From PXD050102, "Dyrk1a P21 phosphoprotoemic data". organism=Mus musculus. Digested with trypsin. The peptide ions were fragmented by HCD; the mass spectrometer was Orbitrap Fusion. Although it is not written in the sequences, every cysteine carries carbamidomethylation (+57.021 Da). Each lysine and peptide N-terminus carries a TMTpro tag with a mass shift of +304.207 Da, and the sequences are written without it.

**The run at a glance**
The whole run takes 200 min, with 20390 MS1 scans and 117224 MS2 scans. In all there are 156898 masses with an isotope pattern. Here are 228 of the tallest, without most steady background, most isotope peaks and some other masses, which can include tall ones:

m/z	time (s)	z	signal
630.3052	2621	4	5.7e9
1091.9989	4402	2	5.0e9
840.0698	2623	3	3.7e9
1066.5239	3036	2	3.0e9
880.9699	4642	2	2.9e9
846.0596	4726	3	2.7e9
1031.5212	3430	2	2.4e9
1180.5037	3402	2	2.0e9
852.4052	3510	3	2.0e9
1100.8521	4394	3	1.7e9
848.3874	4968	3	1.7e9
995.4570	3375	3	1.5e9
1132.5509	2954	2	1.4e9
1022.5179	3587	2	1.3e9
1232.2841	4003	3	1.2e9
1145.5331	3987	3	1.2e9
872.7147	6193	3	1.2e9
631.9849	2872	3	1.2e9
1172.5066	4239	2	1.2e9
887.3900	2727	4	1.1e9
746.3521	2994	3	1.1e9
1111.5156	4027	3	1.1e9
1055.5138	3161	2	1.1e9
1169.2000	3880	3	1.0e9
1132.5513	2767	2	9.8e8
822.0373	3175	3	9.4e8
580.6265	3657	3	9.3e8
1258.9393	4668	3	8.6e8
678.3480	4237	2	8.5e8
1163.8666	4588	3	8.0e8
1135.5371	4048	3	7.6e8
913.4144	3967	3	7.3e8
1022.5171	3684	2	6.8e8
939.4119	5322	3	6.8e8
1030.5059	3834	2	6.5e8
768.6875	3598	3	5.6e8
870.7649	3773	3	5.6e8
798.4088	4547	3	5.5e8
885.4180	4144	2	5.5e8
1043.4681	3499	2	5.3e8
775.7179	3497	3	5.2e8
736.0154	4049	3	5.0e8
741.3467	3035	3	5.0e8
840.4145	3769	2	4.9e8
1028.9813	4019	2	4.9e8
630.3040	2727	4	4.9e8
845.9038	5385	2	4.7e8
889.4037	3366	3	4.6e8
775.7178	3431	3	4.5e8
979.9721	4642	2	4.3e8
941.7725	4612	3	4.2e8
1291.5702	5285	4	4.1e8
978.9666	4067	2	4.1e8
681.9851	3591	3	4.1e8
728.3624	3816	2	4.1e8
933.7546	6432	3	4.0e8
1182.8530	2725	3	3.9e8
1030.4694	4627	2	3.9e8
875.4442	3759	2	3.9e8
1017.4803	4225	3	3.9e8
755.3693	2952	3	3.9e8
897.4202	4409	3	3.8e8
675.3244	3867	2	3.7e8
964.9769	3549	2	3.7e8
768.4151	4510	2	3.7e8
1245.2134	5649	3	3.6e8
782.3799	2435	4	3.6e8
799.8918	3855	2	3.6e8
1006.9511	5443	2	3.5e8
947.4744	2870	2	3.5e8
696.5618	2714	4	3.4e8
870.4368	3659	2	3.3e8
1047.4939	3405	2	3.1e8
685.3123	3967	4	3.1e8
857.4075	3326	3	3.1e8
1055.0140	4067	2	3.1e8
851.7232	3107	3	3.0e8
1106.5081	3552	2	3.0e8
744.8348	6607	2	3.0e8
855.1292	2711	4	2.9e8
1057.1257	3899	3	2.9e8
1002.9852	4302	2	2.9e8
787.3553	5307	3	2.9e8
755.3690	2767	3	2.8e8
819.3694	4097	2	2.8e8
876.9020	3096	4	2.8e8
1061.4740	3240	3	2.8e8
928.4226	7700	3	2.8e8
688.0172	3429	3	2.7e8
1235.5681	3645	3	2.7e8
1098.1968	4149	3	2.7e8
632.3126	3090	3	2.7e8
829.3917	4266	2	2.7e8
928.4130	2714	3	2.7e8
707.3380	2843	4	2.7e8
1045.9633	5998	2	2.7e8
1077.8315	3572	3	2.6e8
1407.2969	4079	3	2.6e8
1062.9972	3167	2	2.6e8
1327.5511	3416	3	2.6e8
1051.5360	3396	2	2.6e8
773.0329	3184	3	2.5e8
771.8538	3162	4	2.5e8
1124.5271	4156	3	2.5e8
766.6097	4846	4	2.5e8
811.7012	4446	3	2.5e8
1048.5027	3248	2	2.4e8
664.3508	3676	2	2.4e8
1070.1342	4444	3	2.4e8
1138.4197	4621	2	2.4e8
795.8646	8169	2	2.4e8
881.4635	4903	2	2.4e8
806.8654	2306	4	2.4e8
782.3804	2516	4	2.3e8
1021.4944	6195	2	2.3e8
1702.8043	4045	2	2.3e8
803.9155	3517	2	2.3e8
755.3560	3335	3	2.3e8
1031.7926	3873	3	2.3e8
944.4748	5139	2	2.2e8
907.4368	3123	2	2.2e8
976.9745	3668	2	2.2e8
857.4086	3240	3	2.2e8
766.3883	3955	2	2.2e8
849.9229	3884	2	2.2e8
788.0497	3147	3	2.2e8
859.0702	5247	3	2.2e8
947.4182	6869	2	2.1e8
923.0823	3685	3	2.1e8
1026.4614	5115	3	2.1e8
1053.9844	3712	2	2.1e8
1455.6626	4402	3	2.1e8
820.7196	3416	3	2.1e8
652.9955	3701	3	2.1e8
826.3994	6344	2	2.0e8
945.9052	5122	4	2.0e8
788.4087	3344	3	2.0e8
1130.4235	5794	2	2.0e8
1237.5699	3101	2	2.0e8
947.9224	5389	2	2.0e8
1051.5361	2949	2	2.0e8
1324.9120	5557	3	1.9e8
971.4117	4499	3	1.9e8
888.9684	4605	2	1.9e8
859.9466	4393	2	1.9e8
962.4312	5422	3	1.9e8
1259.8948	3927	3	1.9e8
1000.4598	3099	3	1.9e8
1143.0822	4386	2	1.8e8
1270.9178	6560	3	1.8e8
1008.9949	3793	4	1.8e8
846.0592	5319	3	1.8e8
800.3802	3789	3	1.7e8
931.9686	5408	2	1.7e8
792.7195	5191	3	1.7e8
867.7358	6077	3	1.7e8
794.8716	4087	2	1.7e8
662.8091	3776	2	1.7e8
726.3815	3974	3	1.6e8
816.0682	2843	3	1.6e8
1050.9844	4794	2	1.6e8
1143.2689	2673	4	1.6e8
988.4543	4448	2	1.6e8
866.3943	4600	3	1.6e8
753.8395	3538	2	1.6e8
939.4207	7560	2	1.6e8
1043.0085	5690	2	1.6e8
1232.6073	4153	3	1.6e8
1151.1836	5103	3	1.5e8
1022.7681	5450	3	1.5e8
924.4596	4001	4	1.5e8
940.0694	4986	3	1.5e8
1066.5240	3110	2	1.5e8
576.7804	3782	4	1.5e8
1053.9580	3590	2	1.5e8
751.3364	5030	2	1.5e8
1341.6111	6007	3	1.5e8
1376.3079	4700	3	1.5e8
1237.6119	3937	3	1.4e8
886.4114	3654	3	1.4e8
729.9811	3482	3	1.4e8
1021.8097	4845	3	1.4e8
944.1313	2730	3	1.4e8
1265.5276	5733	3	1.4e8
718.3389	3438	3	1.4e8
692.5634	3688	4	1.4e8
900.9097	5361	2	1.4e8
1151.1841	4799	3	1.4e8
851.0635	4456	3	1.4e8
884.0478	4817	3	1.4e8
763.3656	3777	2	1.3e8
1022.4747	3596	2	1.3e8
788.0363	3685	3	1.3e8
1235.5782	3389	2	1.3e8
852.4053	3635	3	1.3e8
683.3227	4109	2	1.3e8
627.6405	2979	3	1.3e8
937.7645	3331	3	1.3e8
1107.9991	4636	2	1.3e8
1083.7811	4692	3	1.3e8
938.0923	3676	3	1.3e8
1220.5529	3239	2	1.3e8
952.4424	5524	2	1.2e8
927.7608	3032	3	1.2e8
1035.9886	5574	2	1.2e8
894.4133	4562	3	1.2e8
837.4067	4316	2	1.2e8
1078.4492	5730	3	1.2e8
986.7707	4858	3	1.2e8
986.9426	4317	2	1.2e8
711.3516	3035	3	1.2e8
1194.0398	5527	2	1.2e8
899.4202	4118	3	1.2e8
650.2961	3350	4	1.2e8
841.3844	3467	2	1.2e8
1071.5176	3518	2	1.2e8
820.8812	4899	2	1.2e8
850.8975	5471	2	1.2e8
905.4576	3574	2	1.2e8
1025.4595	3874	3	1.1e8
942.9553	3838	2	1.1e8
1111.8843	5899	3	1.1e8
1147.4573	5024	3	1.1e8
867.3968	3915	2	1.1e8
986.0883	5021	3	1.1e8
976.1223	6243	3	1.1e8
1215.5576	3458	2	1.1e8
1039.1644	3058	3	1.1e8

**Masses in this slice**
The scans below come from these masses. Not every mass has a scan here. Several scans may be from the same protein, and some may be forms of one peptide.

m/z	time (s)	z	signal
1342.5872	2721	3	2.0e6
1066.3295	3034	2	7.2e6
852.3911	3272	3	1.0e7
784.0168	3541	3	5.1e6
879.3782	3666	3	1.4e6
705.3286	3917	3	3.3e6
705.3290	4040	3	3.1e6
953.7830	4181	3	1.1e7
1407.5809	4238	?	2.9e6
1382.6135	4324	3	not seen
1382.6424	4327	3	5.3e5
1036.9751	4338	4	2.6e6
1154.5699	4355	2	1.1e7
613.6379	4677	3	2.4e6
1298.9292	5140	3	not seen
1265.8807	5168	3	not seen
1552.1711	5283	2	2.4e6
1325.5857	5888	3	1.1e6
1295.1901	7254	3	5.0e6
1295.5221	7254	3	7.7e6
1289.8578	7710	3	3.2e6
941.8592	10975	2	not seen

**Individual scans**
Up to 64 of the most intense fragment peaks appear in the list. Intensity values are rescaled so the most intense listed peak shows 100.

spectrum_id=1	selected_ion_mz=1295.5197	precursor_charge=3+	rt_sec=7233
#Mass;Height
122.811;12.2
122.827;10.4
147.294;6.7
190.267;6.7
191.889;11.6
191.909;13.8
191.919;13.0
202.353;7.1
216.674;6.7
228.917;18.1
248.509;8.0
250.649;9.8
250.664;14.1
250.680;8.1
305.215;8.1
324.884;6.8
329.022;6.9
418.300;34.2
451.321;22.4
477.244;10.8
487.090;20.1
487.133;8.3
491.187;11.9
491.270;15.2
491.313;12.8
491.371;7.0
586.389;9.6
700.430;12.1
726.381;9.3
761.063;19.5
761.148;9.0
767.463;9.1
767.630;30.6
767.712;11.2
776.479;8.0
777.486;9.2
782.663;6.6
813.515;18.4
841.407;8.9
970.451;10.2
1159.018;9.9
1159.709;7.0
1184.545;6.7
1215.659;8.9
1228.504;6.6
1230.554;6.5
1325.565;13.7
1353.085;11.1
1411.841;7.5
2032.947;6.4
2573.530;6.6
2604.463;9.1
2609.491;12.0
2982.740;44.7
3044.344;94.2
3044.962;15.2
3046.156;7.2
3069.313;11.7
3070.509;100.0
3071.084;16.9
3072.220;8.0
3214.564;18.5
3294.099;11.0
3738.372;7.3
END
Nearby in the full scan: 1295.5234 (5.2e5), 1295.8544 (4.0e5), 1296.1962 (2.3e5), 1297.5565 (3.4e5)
Top hit: LPANISEDAEEGEVS[Phospho]DEDS[Phospho]ADEM[Oxidation]EDDCK via the M+1 peak [60%]; alternatively LPANIS[Phospho]EDAEEGEVS[Phospho]DEDSADEM[Oxidation]EDDCK via the M+1 peak [15%]; alternatively LPANIS[Phospho]EDAEEGEVSDEDS[Phospho]ADEM[Oxidation]EDDCK via the M+1 peak [10%]
The peaks do not settle the modification site.
From: 1-phosphatidylinositol 4,5-bisphosphate phosphodiesterase eta-2 (Plch2, A2AP18)
Peaks accounted for, assuming the first: cleaved tag = 305.215, b1 = 418.300, y1 = 451.321, b3 = 586.389, b4 = 700.430, y3 = 726.381, b5 = 813.515, y4 = 841.407, y5 = 970.451, b9 = 1215.659

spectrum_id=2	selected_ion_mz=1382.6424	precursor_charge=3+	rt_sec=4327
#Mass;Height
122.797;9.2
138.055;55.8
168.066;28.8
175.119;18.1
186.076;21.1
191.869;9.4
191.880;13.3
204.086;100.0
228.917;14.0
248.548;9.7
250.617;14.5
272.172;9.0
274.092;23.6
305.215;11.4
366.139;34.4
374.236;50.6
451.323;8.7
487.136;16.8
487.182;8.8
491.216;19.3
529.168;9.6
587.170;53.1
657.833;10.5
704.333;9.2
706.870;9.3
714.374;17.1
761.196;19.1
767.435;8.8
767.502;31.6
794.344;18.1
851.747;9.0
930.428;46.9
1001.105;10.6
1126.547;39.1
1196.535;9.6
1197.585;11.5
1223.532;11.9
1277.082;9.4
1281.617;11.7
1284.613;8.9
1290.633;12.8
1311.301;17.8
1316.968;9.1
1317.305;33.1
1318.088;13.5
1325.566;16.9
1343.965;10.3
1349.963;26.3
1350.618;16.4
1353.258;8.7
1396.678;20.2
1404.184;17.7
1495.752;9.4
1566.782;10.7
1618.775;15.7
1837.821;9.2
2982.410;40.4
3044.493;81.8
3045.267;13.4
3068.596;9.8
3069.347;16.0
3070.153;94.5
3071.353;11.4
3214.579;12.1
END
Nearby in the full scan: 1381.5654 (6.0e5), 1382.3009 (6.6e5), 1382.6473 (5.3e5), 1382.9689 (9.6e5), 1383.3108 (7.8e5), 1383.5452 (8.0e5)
Top hit: S[Phospho]PSSS[Phospho]PSSSAPEPQHSEHNLAAVAQAPVPEATGGAGDR via the M+1 peak [30%]; alternatively S[Phospho]PSS[Phospho]SPSSSAPEPQHSEHNLAAVAQAPVPEATGGAGDR via the M+1 peak [5%]; alternatively S[Phospho]PSSSPSSS[Phospho]APEPQHSEHNLAAVAQAPVPEATGGAGDR via the M+1 peak [5%]; alternatively S[Phospho]PSSSPS[Phospho]SSAPEPQHSEHNLAAVAQAPVPEATGGAGDR via the M+1 peak [5%]
The peaks do not settle the modification site.
From: Rho family-interacting cell polarization regulator 1 (Ripor1, Q68FE6), if the peptide is right
Peaks accounted for, assuming the first: y1 = 175.119, cleaved tag = 305.215, y8 = 704.333, y10 = 930.428, y12 = 1126.547, y13 = 1197.585, y26-H2O^2 = 1281.617, y26^2 = 1290.633, b22^2 = 1325.566, y15 = 1396.678, y16 = 1495.752, y17 = 1566.782

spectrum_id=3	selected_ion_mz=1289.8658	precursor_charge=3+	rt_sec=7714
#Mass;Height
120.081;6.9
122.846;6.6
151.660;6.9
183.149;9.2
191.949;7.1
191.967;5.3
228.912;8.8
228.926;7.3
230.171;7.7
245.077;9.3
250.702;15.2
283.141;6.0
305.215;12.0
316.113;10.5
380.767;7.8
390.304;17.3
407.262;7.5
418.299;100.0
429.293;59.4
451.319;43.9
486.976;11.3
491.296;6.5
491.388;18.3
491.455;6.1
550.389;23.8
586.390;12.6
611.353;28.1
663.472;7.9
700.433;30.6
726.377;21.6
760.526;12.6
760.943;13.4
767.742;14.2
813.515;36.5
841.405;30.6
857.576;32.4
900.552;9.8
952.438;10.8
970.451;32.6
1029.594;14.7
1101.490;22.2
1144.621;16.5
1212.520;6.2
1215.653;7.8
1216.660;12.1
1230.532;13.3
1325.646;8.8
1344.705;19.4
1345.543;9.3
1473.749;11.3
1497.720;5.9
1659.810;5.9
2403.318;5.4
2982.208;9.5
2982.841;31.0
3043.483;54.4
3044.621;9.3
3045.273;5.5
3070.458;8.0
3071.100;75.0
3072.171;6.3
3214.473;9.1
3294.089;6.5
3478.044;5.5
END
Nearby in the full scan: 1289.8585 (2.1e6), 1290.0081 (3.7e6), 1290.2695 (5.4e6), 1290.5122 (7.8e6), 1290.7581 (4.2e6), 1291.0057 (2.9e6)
Top hit: LPANISEDAEEGEVS[Phospho]DEDS[Phospho]ADEMEDDCK [99%]
From: 1-phosphatidylinositol 4,5-bisphosphate phosphodiesterase eta-2 (Plch2, A2AP18)
Peaks accounted for: internal ED = 245.077, internal PAN = 283.141, cleaved tag = 305.215, internal EDA = 316.113, a1 = 390.304, b1 = 418.299, y1 = 451.319, b3 = 586.390, y2 = 611.353, b4 = 700.433, y3 = 726.377, b5 = 813.515, y4 = 841.405, b6 = 900.552, y5-H2O = 952.438, y5 = 970.451, b7 = 1029.594, y6 = 1101.490, b8 = 1144.621, y7-H2O = 1212.520, b9 = 1215.653, y7 = 1230.532, b10 = 1344.705, b11 = 1473.749, b13 = 1659.810

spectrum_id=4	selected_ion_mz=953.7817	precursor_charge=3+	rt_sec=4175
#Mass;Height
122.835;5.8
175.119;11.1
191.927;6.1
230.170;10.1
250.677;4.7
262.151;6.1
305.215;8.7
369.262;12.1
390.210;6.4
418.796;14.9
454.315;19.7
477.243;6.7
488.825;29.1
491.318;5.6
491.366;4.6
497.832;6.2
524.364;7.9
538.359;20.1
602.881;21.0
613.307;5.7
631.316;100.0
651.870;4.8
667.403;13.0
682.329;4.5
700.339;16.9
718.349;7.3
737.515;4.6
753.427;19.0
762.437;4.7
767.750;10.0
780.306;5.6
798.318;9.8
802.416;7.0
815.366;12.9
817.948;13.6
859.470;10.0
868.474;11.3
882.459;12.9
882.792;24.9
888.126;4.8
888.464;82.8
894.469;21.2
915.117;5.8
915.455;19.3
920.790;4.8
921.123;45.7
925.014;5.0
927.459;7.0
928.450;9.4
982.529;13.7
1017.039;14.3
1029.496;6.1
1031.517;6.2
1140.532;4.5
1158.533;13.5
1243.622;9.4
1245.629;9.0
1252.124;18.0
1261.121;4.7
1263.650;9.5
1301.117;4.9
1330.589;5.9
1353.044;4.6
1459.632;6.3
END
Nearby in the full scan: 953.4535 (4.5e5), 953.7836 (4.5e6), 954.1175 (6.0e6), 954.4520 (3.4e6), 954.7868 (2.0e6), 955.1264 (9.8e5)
Top hit: KVAS[Phospho]VEEGDETLDS[Phospho]PGSQSR [99%]
From: 1-phosphatidylinositol 4,5-bisphosphate phosphodiesterase eta-2 (Plch2, A2AP18)
Peaks accounted for: y1 = 175.119, y2 = 262.151, cleaved tag = 305.215, b1^2 = 369.262, y3 = 390.210, b2^2 = 418.796, b3^2 = 454.315, y4 = 477.243, b4-H3PO4^2 = 488.825, b5-H3PO4^2 = 538.359, b6-H3PO4^2 = 602.881, y6-H2O = 613.307, y6 = 631.316, b6^2 = 651.870, b7-H3PO4^2 = 667.403, y7-H3PO4 = 700.339, b1 = 737.515, b9-H3PO4^2 = 753.427, y7-H2O = 780.306, y7 = 798.318, b9^2 = 802.416, y8-H3PO4 = 815.366, b10-H3PO4^2 = 817.948, b11-H3PO4^2 = 868.474, precursor-H3PO4^3 = 921.123, b12-H3PO4^2 = 925.014, y9-H3PO4 = 928.450, b13-H3PO4^2 = 982.529, y10-H3PO4 = 1029.496, b13^2 = 1031.517, y11-H3PO4 = 1158.533, y13-H3PO4 = 1330.589, y14-H3PO4 = 1459.632

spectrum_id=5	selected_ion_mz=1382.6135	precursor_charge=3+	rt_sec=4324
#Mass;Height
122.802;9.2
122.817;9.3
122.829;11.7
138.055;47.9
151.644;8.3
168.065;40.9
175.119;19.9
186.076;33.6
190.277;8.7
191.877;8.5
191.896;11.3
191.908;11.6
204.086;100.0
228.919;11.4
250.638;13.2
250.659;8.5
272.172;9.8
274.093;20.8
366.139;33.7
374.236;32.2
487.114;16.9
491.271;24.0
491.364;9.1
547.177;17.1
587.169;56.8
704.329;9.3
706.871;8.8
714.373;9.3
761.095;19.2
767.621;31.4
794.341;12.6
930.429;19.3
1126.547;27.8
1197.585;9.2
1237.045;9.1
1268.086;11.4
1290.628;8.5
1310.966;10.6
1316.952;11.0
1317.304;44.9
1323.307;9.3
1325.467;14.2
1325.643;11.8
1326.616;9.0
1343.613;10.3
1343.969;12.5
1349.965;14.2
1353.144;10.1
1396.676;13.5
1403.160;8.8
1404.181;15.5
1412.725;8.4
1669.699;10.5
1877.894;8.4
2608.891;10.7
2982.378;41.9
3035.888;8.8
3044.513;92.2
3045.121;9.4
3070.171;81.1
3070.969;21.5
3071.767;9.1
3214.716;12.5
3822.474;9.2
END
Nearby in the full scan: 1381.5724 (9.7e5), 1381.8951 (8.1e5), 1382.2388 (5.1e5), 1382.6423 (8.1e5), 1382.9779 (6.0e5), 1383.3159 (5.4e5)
Top hit: S[Phospho]PSSS[Phospho]PSSSAPEPQHSEHNLAAVAQAPVPEATGGAGDR via the M+1 peak [25%]; alternatively S[Phospho]PSS[Phospho]SPSSSAPEPQHSEHNLAAVAQAPVPEATGGAGDR via the M+1 peak [5%]; alternatively S[Phospho]PSSSPSSS[Phospho]APEPQHSEHNLAAVAQAPVPEATGGAGDR via the M+1 peak [5%]
The peaks do not settle the modification site.
From: Rho family-interacting cell polarization regulator 1 (Ripor1, Q68FE6), if the peptide is right
Peaks accounted for, assuming the first: y1 = 175.119, y8 = 704.329, y10 = 930.429, y12 = 1126.547, y13 = 1197.585, y26^2 = 1290.628, y14 = 1325.643, y15 = 1396.676

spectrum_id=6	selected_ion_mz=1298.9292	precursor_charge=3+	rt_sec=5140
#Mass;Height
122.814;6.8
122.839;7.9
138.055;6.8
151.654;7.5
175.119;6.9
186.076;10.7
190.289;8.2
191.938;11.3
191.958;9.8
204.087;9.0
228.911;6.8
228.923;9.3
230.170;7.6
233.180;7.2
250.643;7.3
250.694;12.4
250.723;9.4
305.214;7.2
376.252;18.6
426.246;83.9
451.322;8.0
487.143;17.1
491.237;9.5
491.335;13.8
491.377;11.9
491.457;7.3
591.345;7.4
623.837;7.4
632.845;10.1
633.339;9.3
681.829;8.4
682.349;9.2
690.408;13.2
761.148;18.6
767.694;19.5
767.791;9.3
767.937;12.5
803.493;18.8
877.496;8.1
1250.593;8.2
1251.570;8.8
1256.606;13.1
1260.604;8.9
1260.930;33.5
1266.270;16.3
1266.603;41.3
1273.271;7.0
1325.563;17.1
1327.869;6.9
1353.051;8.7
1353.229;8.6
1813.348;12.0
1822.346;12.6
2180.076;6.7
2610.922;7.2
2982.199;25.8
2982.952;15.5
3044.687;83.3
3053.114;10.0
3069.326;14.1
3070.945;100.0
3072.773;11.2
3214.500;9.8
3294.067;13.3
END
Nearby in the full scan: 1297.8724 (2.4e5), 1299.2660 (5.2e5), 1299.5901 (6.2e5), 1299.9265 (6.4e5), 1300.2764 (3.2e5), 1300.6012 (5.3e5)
Top hit: AQSVLYQSDLDESESCTAEDGATSRPLSS[Phospho]PPGR [50%]
From: Adhesion G protein-coupled receptor L1 (Adgrl1, Q80TR1), if the peptide is right
Peaks accounted for: y1 = 175.119, cleaved tag = 305.214, b1 = 376.252, y4 = 426.246, b3 = 591.345, y13-H3PO4^2 = 632.845, y13^2 = 681.829, b4 = 690.408, b5 = 803.493, precursor-H3PO4^3 = 1266.270, precursor-H3PO4^3+i = 1266.603

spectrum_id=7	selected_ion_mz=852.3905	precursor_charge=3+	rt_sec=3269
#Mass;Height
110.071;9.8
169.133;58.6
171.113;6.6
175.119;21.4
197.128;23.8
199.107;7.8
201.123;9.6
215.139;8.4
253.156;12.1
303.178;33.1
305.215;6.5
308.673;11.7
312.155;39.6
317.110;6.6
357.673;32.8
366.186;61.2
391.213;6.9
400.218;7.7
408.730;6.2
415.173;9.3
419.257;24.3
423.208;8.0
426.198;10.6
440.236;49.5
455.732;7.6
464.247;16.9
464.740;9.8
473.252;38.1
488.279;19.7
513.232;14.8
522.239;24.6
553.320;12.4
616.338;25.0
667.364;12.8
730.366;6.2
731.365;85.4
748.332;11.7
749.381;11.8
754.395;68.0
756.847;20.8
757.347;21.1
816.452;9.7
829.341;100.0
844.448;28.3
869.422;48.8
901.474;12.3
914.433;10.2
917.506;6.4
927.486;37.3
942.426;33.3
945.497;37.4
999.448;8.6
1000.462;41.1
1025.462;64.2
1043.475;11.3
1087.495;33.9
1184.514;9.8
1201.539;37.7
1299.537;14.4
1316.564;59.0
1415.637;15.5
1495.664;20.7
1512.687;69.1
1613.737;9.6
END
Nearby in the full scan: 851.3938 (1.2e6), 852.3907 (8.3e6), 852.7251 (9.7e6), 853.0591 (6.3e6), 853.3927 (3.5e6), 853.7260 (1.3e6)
Top hit: NS[Phospho]QDITPVDNSMDSNIHQR [99%]
From: Neogenin (Neo1, P97798)
Peaks accounted for: H immonium = 110.071, internal PV-CO = 169.133, internal TP-CO = 171.113, y1 = 175.119, internal PV = 197.128, internal TP = 199.107, internal IT = 215.139, y2 = 303.178, cleaved tag = 305.215, internal PVD = 312.155, internal DNS = 317.110, b1 = 419.257, y3-NH3 = 423.208, internal PVDN = 426.198, y3 = 440.236, b2-H3PO4 = 488.279, internal PVDNS = 513.232, y4 = 553.320, b3-H3PO4 = 616.338, y5 = 667.364, b4-H3PO4 = 731.365, y13-NH3^2 = 748.332, y6 = 754.395, y13^2 = 756.847, y13^2+i = 757.347, b4 = 829.341, b5-H3PO4 = 844.448, y7 = 869.422, a5 = 914.433, b5 = 942.426, b6-H3PO4 = 945.497, y8 = 1000.462, b6-H2O = 1025.462, b6 = 1043.475, y9 = 1087.495, y10-NH3 = 1184.514, y10 = 1201.539, y11-NH3 = 1299.537, y11 = 1316.564, y12 = 1415.637, y13-NH3 = 1495.664, y13 = 1512.687, y14 = 1613.737

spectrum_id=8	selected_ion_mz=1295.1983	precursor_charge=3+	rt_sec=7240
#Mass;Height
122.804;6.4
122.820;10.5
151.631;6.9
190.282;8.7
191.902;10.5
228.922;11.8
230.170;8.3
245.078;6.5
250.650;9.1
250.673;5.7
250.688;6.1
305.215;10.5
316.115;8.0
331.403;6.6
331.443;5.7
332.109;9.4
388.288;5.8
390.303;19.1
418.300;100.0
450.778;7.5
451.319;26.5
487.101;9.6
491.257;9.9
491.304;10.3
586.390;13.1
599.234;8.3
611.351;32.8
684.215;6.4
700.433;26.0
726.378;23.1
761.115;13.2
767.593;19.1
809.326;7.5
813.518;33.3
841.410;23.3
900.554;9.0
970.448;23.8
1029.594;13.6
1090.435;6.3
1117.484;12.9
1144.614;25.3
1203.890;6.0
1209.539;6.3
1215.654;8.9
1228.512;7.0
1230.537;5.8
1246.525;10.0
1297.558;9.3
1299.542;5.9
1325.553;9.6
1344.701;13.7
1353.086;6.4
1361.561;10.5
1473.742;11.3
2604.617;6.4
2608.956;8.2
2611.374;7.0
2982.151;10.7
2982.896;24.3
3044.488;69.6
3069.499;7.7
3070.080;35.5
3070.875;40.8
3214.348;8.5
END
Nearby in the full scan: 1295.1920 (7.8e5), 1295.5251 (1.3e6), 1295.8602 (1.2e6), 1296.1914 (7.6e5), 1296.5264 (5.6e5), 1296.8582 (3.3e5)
Compared with scan 3, this peptide measures about 16.00 Da heavier. The peaks in common include that scan's b9, b10, b11, y1, y2, y3, y4 and y5. Moved by the same mass: that scan's y6 to 1117.484, y7 to 1246.525.
Top hit: LPANISEDAEEGEVS[Phospho]DEDS[Phospho]ADEM[Oxidation]EDDCK [99%]
From: 1-phosphatidylinositol 4,5-bisphosphate phosphodiesterase eta-2 (Plch2, A2AP18)
Peaks accounted for: internal ED = 245.078, cleaved tag = 305.215, internal EDA = 316.115, internal SED = 332.109, a1 = 390.303, b1 = 418.300, y1 = 451.319, b3 = 586.390, y2 = 611.351, b4 = 700.433, y3 = 726.378, b5 = 813.518, y4 = 841.410, b6 = 900.554, y5 = 970.448, b7 = 1029.594, y6 = 1117.484, b8 = 1144.614, b9 = 1215.654, y7-H2O = 1228.512, y7 = 1246.525, y8-CH4SO = 1297.558, b10 = 1344.701, y8 = 1361.561, b11 = 1473.742

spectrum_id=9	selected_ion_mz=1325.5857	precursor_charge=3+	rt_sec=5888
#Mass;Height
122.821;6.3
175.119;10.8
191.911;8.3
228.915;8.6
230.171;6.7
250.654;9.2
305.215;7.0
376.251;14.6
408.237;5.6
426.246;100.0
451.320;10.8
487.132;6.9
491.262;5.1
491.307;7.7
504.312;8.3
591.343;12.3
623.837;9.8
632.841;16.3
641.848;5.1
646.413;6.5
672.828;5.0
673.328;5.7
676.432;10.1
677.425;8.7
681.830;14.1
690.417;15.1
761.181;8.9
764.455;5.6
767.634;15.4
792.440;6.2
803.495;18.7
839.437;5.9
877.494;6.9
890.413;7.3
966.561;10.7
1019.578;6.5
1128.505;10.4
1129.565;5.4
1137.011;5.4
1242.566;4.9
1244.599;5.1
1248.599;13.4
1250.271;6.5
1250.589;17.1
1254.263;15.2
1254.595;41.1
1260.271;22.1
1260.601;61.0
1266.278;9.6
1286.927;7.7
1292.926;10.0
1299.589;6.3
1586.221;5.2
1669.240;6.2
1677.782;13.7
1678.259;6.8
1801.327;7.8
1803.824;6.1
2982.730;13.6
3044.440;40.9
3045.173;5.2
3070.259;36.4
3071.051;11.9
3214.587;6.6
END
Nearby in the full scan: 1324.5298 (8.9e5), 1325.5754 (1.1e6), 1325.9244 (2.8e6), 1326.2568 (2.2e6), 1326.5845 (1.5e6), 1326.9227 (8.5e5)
Top hit: AQSVLYQS[Phospho]DLDESESCTAEDGATSRPLSS[Phospho]PPGR [80%]; alternatively AQSVLYQS[Phospho]DLDESESCTAEDGATSRPLS[Phospho]SPPGR [5%]
The peaks do not settle the modification site.
From: Adhesion G protein-coupled receptor L1 (Adgrl1, Q80TR1)
Peaks accounted for, assuming the first: y1 = 175.119, cleaved tag = 305.215, b1 = 376.251, y4-H2O = 408.237, y4 = 426.246, b2 = 504.312, b3 = 591.343, y13-H3PO4^2 = 632.841, y13-H2O^2 = 672.828, y13-H2O^2+i = 673.328, y13^2 = 681.830, b4 = 690.417, y8-H3PO4 = 792.440, b5 = 803.495, y8 = 890.413, b6 = 966.561, y22-H3PO4^2 = 1137.011, b8-NH3 = 1244.599, precursor-H3PO4^3 = 1292.926

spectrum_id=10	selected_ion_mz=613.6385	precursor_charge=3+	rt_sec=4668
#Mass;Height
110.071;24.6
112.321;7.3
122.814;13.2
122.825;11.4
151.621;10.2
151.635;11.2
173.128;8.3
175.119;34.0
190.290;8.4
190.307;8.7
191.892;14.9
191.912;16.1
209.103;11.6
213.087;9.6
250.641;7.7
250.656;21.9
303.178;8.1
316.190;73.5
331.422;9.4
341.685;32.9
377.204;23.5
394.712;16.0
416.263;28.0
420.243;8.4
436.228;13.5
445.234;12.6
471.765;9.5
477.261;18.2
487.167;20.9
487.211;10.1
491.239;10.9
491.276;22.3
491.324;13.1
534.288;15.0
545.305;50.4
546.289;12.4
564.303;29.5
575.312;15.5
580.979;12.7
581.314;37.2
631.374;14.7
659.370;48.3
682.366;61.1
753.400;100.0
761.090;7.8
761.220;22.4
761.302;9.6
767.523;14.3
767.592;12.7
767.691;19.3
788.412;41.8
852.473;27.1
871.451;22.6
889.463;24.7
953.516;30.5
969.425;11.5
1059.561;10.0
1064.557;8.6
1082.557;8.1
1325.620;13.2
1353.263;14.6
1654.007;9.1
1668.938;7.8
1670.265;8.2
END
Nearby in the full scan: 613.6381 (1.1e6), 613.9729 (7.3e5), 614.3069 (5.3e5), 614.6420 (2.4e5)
Top hit: DGS[Phospho]LETVAHELQR [99%]
From: DBF4-type zinc finger-containing protein 2 homolog (Zdbf2, Q5SS00)
Peaks accounted for: H immonium = 110.071, y1 = 175.119, internal AH = 209.103, y2 = 303.178, y5^2 = 341.685, y6^2 = 377.204, y3 = 416.263, b1 = 420.243, b2 = 477.261, y4 = 545.305, b3-H3PO4 = 546.289, precursor-H3PO4^3 = 580.979, b4-H3PO4 = 659.370, y5 = 682.366, y6 = 753.400, b5-H3PO4 = 788.412, y7 = 852.473, b6-H3PO4 = 889.463, y8 = 953.516, b6-H2O = 969.425, b8-H3PO4 = 1059.561, y9-H2O = 1064.557, y9 = 1082.557

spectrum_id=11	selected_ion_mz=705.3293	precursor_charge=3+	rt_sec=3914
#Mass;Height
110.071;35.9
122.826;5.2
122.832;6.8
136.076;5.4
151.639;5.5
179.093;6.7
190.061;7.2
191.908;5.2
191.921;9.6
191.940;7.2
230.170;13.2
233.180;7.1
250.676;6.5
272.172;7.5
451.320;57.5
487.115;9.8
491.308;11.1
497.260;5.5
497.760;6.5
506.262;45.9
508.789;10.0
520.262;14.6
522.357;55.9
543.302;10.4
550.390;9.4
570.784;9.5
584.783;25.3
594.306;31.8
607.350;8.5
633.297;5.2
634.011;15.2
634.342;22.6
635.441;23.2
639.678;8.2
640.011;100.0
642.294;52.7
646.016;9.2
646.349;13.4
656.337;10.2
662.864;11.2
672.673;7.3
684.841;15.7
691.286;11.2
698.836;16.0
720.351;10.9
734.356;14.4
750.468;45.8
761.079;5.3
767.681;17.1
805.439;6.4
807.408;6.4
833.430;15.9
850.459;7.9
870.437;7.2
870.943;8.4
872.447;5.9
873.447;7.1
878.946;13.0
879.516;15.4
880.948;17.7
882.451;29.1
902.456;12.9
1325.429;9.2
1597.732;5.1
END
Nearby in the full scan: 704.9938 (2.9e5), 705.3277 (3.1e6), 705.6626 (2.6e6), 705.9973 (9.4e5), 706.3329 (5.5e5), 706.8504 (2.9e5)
Top hit: SSDGS[Phospho]LS[Phospho]HEDLAK [98%]
From: Liprin-alpha 1 (Ppfia1, B8QI33)
Peaks accounted for: H immonium = 110.071, y1 = 451.320, y6^2 = 508.789, y2 = 522.357, y7-H3PO4^2 = 543.302, b3 = 594.306, y3 = 635.441, precursor-H3PO4^3 = 672.673, b10-H3PO4^2 = 691.286, b5-H3PO4 = 720.351, y4 = 750.468, b6-H3PO4 = 833.430, y5 = 879.516

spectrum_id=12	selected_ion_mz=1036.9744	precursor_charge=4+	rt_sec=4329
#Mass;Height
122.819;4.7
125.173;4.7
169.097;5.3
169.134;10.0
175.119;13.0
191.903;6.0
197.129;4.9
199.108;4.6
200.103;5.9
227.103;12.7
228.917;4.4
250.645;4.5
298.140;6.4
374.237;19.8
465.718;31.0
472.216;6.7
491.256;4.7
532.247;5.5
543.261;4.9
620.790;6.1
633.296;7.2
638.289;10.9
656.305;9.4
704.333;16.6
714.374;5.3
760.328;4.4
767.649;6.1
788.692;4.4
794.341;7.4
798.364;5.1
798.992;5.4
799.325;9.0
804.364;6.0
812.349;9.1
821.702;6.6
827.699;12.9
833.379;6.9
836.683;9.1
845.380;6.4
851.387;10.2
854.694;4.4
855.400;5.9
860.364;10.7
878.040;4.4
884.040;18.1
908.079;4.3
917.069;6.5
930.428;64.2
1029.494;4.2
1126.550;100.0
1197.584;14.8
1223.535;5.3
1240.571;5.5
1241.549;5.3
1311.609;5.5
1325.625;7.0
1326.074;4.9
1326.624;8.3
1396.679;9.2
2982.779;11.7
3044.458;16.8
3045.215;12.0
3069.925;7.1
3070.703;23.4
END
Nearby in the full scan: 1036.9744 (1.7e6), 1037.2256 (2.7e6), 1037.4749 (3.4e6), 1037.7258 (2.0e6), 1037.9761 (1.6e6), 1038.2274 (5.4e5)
Top hit: S[Phospho]PSSS[Phospho]PSSSAPEPQHSEHNLAAVAQAPVPEATGGAGDR [50%]; alternatively S[Phospho]PS[Phospho]SSPSSSAPEPQHSEHNLAAVAQAPVPEATGGAGDR [20%]; alternatively S[Phospho]PSS[Phospho]SPSSSAPEPQHSEHNLAAVAQAPVPEATGGAGDR [20%]
The peaks do not settle the modification site.
From: Rho family-interacting cell polarization regulator 1 (Ripor1, Q68FE6)
Peaks accounted for, assuming the first: internal AP = 169.097, internal PV-CO = 169.134, y1 = 175.119, internal PV = 197.129, internal PE-CO = 199.108, internal AQ = 200.103, internal PE = 227.103, internal APE = 298.140, y10^2 = 465.718, b1 = 472.216, y6 = 532.247, y7 = 633.296, b3-H2O = 638.289, b3 = 656.305, y8 = 704.333, b19^3 = 798.992, b19^3+i = 799.325, b5-H3PO4 = 812.349, y9 = 833.379, b20^3 = 836.683, b21^3 = 860.364, b22^3 = 884.040, b23^3 = 917.069, y10 = 930.428, y11 = 1029.494, y12 = 1126.550, y13 = 1197.584, b10-H3PO4 = 1241.549, y15 = 1396.679

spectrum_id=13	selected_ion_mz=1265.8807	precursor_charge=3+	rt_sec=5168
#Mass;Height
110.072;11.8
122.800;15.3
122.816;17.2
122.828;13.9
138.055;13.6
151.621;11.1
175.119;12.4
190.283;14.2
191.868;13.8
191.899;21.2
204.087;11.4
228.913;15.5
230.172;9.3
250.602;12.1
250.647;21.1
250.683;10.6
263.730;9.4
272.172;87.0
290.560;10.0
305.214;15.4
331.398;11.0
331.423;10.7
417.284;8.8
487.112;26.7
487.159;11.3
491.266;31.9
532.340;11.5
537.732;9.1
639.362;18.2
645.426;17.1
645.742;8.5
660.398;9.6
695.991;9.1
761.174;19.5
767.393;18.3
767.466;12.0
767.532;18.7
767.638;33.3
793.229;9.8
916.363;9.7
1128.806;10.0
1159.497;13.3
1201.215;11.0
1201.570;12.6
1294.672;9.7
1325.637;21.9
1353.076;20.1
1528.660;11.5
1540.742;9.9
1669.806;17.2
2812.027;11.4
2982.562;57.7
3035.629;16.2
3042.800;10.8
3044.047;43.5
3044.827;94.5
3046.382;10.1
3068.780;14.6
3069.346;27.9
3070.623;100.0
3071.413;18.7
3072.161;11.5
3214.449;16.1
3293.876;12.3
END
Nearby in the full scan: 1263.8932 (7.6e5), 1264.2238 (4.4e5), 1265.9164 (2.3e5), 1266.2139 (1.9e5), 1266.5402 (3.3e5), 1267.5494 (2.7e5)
Top hit: no peptide assigned

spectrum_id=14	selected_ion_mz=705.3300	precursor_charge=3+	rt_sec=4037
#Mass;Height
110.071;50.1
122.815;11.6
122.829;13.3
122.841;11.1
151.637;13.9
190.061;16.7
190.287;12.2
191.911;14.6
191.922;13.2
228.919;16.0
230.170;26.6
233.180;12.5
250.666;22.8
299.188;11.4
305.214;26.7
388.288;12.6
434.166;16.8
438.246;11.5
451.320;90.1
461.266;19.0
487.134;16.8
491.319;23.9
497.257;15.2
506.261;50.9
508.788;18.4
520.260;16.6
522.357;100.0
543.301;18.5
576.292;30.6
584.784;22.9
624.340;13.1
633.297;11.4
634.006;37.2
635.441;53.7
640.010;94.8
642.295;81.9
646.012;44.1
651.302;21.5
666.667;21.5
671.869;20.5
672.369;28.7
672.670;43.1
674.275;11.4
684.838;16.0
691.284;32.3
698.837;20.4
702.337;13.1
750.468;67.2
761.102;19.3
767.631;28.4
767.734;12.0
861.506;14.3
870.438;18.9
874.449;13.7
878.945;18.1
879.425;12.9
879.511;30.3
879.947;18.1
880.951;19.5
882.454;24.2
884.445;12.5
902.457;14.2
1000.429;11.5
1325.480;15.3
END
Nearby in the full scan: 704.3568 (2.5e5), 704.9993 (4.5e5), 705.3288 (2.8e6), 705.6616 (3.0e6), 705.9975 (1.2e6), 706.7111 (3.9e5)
Top hit: SS[Phospho]DGSLS[Phospho]HEDLAK [45%]; alternatively SS[Phospho]DGS[Phospho]LSHEDLAK [25%]; alternatively S[Phospho]SDGSLS[Phospho]HEDLAK [20%]; alternatively S[Phospho]SDGS[Phospho]LSHEDLAK [10%]
The peaks do not settle the modification site.
From: Liprin-alpha 1 (Ppfia1, B8QI33)
Peaks accounted for, assuming the first: H immonium = 110.071, cleaved tag = 305.214, y1 = 451.320, b2-H3PO4 = 461.266, y6^2 = 508.788, y2 = 522.357, y7-H3PO4^2 = 543.301, b3-H3PO4 = 576.292, y3 = 635.441, y10-H3PO4^2 = 671.869, y10-H3PO4^2+i = 672.369, precursor-H3PO4^3 = 672.670, b3 = 674.275, b10-H3PO4^2 = 691.284, y4 = 750.468, y5-H2O = 861.506, y5 = 879.511, b7-H3PO4 = 1000.429

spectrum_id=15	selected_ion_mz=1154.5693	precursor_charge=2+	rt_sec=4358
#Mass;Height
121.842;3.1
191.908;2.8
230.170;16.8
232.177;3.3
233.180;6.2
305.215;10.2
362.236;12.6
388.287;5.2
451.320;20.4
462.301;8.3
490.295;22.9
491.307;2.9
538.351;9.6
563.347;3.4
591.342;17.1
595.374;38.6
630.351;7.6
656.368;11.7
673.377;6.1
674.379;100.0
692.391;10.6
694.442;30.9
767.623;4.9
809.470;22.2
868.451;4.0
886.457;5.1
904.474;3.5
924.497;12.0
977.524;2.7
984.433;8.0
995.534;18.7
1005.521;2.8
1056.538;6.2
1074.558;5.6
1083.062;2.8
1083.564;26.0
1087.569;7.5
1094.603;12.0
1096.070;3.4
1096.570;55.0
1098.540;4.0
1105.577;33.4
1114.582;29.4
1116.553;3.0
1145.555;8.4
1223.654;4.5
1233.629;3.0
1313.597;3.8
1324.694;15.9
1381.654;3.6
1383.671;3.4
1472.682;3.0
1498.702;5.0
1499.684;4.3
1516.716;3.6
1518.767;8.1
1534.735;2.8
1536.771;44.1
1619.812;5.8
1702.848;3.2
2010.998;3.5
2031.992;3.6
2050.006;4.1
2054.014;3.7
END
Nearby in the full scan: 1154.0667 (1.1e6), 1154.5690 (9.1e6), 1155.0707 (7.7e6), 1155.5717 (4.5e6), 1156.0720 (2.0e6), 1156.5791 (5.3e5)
Top hit: GQTT[Phospho]PDTEVADDVGSK [99%]
From: Dystrophin-related protein 2 (Drp2, Q05AA6)
Peaks accounted for: cleaved tag = 305.215, b1 = 362.236, y1 = 451.320, a2 = 462.301, b2 = 490.295, y2 = 538.351, a3 = 563.347, b3 = 591.342, y3 = 595.374, b4-H3PO4 = 674.379, y4 = 694.442, y5 = 809.470, b6-H3PO4 = 886.457, y6 = 924.497, y7-H2O = 977.524, b6 = 984.433, y7 = 995.534, y8 = 1094.603, precursor-H3PO4^2 = 1105.577, b8-H3PO4 = 1116.553, precursor-H2O^2 = 1145.555, y9 = 1223.654, b9 = 1313.597, y10 = 1324.694, b12-H3PO4 = 1516.716, y12-H2O = 1518.767, y12 = 1536.771, y13-H3PO4 = 1619.812

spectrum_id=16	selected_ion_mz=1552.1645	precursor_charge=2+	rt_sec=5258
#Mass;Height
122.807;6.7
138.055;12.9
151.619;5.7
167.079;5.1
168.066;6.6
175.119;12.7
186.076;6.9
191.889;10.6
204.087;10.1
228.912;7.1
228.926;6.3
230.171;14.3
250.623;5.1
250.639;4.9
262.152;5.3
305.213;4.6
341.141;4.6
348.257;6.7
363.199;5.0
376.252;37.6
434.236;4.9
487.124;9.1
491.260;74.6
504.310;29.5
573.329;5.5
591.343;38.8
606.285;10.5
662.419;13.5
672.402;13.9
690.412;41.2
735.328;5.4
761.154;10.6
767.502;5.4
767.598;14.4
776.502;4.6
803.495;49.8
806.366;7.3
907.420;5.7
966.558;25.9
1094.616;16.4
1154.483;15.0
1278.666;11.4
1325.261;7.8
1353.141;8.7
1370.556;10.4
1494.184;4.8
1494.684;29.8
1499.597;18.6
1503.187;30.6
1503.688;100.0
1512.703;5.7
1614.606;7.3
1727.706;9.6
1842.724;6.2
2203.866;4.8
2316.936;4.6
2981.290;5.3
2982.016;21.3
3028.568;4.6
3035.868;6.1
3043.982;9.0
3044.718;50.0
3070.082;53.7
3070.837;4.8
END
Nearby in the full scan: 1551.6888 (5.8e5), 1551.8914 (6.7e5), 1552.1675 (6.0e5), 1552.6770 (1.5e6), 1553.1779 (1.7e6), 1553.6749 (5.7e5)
Top hit: AQSVLYQS[Phospho]DLDESESCTAEDGATSR [99%]
From: Adhesion G protein-coupled receptor L1 (Adgrl1, Q80TR1)
Peaks accounted for: y1 = 175.119, y2 = 262.152, cleaved tag = 305.213, a1 = 348.257, y3 = 363.199, b1 = 376.252, y4 = 434.236, y5 = 491.260, b2 = 504.310, b3-H2O = 573.329, b3 = 591.343, y6 = 606.285, a4 = 662.419, b4-H2O = 672.402, b4 = 690.412, y7 = 735.328, b5 = 803.495, y8 = 806.366, y9 = 907.420, b6 = 966.558, b7 = 1094.616, y11 = 1154.483, b9-H3PO4 = 1278.666, y13 = 1370.556, y14 = 1499.597, precursor-H3PO4^2 = 1503.187, precursor-H3PO4^2+i = 1503.688, y16 = 1727.706, y17 = 1842.724

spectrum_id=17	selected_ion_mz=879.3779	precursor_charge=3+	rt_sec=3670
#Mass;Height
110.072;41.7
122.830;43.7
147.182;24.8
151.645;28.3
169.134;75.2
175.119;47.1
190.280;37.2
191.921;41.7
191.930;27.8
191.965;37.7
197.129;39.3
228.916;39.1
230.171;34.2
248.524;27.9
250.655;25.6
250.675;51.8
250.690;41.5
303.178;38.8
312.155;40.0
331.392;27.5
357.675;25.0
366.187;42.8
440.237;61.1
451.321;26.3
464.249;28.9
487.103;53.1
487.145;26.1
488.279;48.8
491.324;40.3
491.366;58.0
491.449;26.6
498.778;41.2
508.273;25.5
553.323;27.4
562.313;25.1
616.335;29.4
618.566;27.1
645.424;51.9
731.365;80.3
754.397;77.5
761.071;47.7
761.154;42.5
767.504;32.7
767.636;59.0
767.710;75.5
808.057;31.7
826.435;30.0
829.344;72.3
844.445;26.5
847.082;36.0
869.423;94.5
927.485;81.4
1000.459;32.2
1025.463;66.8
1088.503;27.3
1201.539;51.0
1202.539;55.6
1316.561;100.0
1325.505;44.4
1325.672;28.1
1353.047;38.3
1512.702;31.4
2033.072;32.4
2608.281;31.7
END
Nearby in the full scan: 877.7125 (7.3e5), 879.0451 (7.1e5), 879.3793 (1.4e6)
Top hit: NS[Phospho]QDIT[Phospho]PVDNSMDSNIHQR via the M+1 peak [99%]
From: Neogenin (Neo1, P97798)
Peaks accounted for: H immonium = 110.072, y1 = 175.119, y2 = 303.178, internal PVD = 312.155, y3 = 440.237, b2-H3PO4 = 488.279, y4 = 553.323, b3-H3PO4 = 616.335, b4-H3PO4 = 731.365, y6 = 754.397, b4 = 829.344, b5-H3PO4 = 844.445, y7 = 869.423, y8 = 1000.459, b6-H3PO4 = 1025.463, y10 = 1201.539, y10+i = 1202.539, y11 = 1316.561

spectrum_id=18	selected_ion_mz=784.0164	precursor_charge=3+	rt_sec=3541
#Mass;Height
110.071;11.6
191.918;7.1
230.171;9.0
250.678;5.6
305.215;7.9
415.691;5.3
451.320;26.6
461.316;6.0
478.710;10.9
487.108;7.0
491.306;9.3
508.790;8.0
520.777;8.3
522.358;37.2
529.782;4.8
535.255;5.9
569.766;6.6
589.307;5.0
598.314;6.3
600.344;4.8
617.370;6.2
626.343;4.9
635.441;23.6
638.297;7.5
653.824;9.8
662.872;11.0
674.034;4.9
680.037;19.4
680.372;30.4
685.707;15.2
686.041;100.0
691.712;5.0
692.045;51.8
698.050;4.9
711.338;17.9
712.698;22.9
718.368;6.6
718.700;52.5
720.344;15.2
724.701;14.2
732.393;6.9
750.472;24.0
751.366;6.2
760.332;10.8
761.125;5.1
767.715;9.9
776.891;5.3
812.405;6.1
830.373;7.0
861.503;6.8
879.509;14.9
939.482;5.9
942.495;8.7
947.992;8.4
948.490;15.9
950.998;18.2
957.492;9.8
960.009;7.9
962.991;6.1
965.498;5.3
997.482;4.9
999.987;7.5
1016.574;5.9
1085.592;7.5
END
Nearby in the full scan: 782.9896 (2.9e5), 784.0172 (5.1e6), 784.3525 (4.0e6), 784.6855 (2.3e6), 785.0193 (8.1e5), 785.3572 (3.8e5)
Relative to scan 11, this peptide measures about 236.06 Da heavier. Recurring here: that scan's y1, y2, y3, y4, y5 and y6^2. Moved by the same mass: that scan's b3 to 830.373 (b4 here).
Top hit: RS[Phospho]SDGS[Phospho]LS[Phospho]HEDLAK [60%]; alternatively RSS[Phospho]DGS[Phospho]LS[Phospho]HEDLAK [40%]
The peaks do not settle the modification site.
From: Liprin-alpha 1 (Ppfia1, B8QI33)
Peaks accounted for, assuming the first: H immonium = 110.071, cleaved tag = 305.215, b4^2 = 415.691, y1 = 451.320, b1 = 461.316, b6-H3PO4^2 = 478.710, y6^2 = 508.790, y2 = 522.358, b7-H3PO4^2 = 535.255, b3-H3PO4 = 617.370, y3 = 635.441, b4-H3PO4 = 732.393, y4 = 750.472, precursor-H3PO4^3 = 751.366, b4 = 830.373, y5-H2O = 861.503, y5 = 879.509, y6 = 1016.574, y7-H3PO4 = 1085.592

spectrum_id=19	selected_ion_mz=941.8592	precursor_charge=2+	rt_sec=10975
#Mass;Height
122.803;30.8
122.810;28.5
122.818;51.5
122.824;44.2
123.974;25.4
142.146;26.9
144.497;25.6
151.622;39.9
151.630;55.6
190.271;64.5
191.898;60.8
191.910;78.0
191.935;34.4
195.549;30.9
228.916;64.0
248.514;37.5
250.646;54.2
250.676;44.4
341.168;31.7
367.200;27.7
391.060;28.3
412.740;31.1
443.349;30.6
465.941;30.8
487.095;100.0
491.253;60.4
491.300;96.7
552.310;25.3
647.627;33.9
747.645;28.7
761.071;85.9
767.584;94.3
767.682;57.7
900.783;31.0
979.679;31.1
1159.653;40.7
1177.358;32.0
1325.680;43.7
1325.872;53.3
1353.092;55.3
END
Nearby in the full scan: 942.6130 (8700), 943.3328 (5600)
Top hit: unidentified

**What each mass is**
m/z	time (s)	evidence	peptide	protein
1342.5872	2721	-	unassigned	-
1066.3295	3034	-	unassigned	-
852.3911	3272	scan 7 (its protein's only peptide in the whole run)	NS[Phospho]QDITPVDNSMDSNIHQR	Neo1 (rests on one peptide)
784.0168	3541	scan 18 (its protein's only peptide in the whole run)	RS[Phospho]SDGS[Phospho]LS[Phospho]HEDLAK (site uncertain)	Ppfia1 (rests on one peptide)
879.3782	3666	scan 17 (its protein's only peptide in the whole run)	NS[Phospho]QDIT[Phospho]PVDNSMDSNIHQR via the M+1 peak	Neo1 (rests on one peptide)
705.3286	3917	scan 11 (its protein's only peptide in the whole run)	SSDGS[Phospho]LS[Phospho]HEDLAK	Ppfia1 (rests on one peptide)
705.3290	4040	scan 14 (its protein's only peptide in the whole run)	SS[Phospho]DGSLS[Phospho]HEDLAK (site uncertain)	Ppfia1 (rests on one peptide)
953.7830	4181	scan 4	KVAS[Phospho]VEEGDETLDS[Phospho]PGSQSR	Plch2
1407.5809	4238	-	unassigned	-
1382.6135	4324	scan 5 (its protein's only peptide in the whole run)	S[Phospho]PSSS[Phospho]PSSSAPEPQHSEHNLAAVAQAPVPEATGGAGDR via the M+1 peak (only a guess)	Ripor1, if the peptide is right (rests on one peptide)
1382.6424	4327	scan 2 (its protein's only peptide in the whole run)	S[Phospho]PSSS[Phospho]PSSSAPEPQHSEHNLAAVAQAPVPEATGGAGDR via the M+1 peak (only a guess)	Ripor1, if the peptide is right (rests on one peptide)
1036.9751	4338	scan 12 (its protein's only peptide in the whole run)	S[Phospho]PSSS[Phospho]PSSSAPEPQHSEHNLAAVAQAPVPEATGGAGDR (site uncertain)	Ripor1 (rests on one peptide)
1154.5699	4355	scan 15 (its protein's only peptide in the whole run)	GQTT[Phospho]PDTEVADDVGSK	Drp2 (rests on one peptide)
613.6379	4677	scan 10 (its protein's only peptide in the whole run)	DGS[Phospho]LETVAHELQR	Zdbf2 (rests on one peptide)
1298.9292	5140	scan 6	AQSVLYQSDLDESESCTAEDGATSRPLSS[Phospho]PPGR (uncertain)	Adgrl1, if the peptide is right
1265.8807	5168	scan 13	unassigned	-
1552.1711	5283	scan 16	AQSVLYQS[Phospho]DLDESESCTAEDGATSR	Adgrl1
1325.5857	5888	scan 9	AQSVLYQS[Phospho]DLDESESCTAEDGATSRPLSS[Phospho]PPGR (site uncertain)	Adgrl1
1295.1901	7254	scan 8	LPANISEDAEEGEVS[Phospho]DEDS[Phospho]ADEM[Oxidation]EDDCK	Plch2
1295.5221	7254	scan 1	LPANISEDAEEGEVS[Phospho]DEDS[Phospho]ADEM[Oxidation]EDDCK via the M+1 peak (site uncertain)	Plch2
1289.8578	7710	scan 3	LPANISEDAEEGEVS[Phospho]DEDS[Phospho]ADEMEDDCK	Plch2
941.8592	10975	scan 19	unassigned	-

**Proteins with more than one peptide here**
- Scans 1, 3, 4 and 8: 2 peptides of 1-phosphatidylinositol 4,5-bisphosphate phosphodiesterase eta-2 (Plch2, A2AP18). These scans cover residues 547-574 and 673-692 of its 1501 residues.
- Scans 9 and 16: 2 peptides of Adhesion G protein-coupled receptor L1 (Adgrl1, Q80TR1). These scans cover residues 1341-1373 of its 1466 residues. Scan 6 may belong here too.
- Scans 11, 14 and 18: 2 peptides of Liprin-alpha 1 (Ppfia1, B8QI33). These scans cover residues 237-250 of its 1267 residues.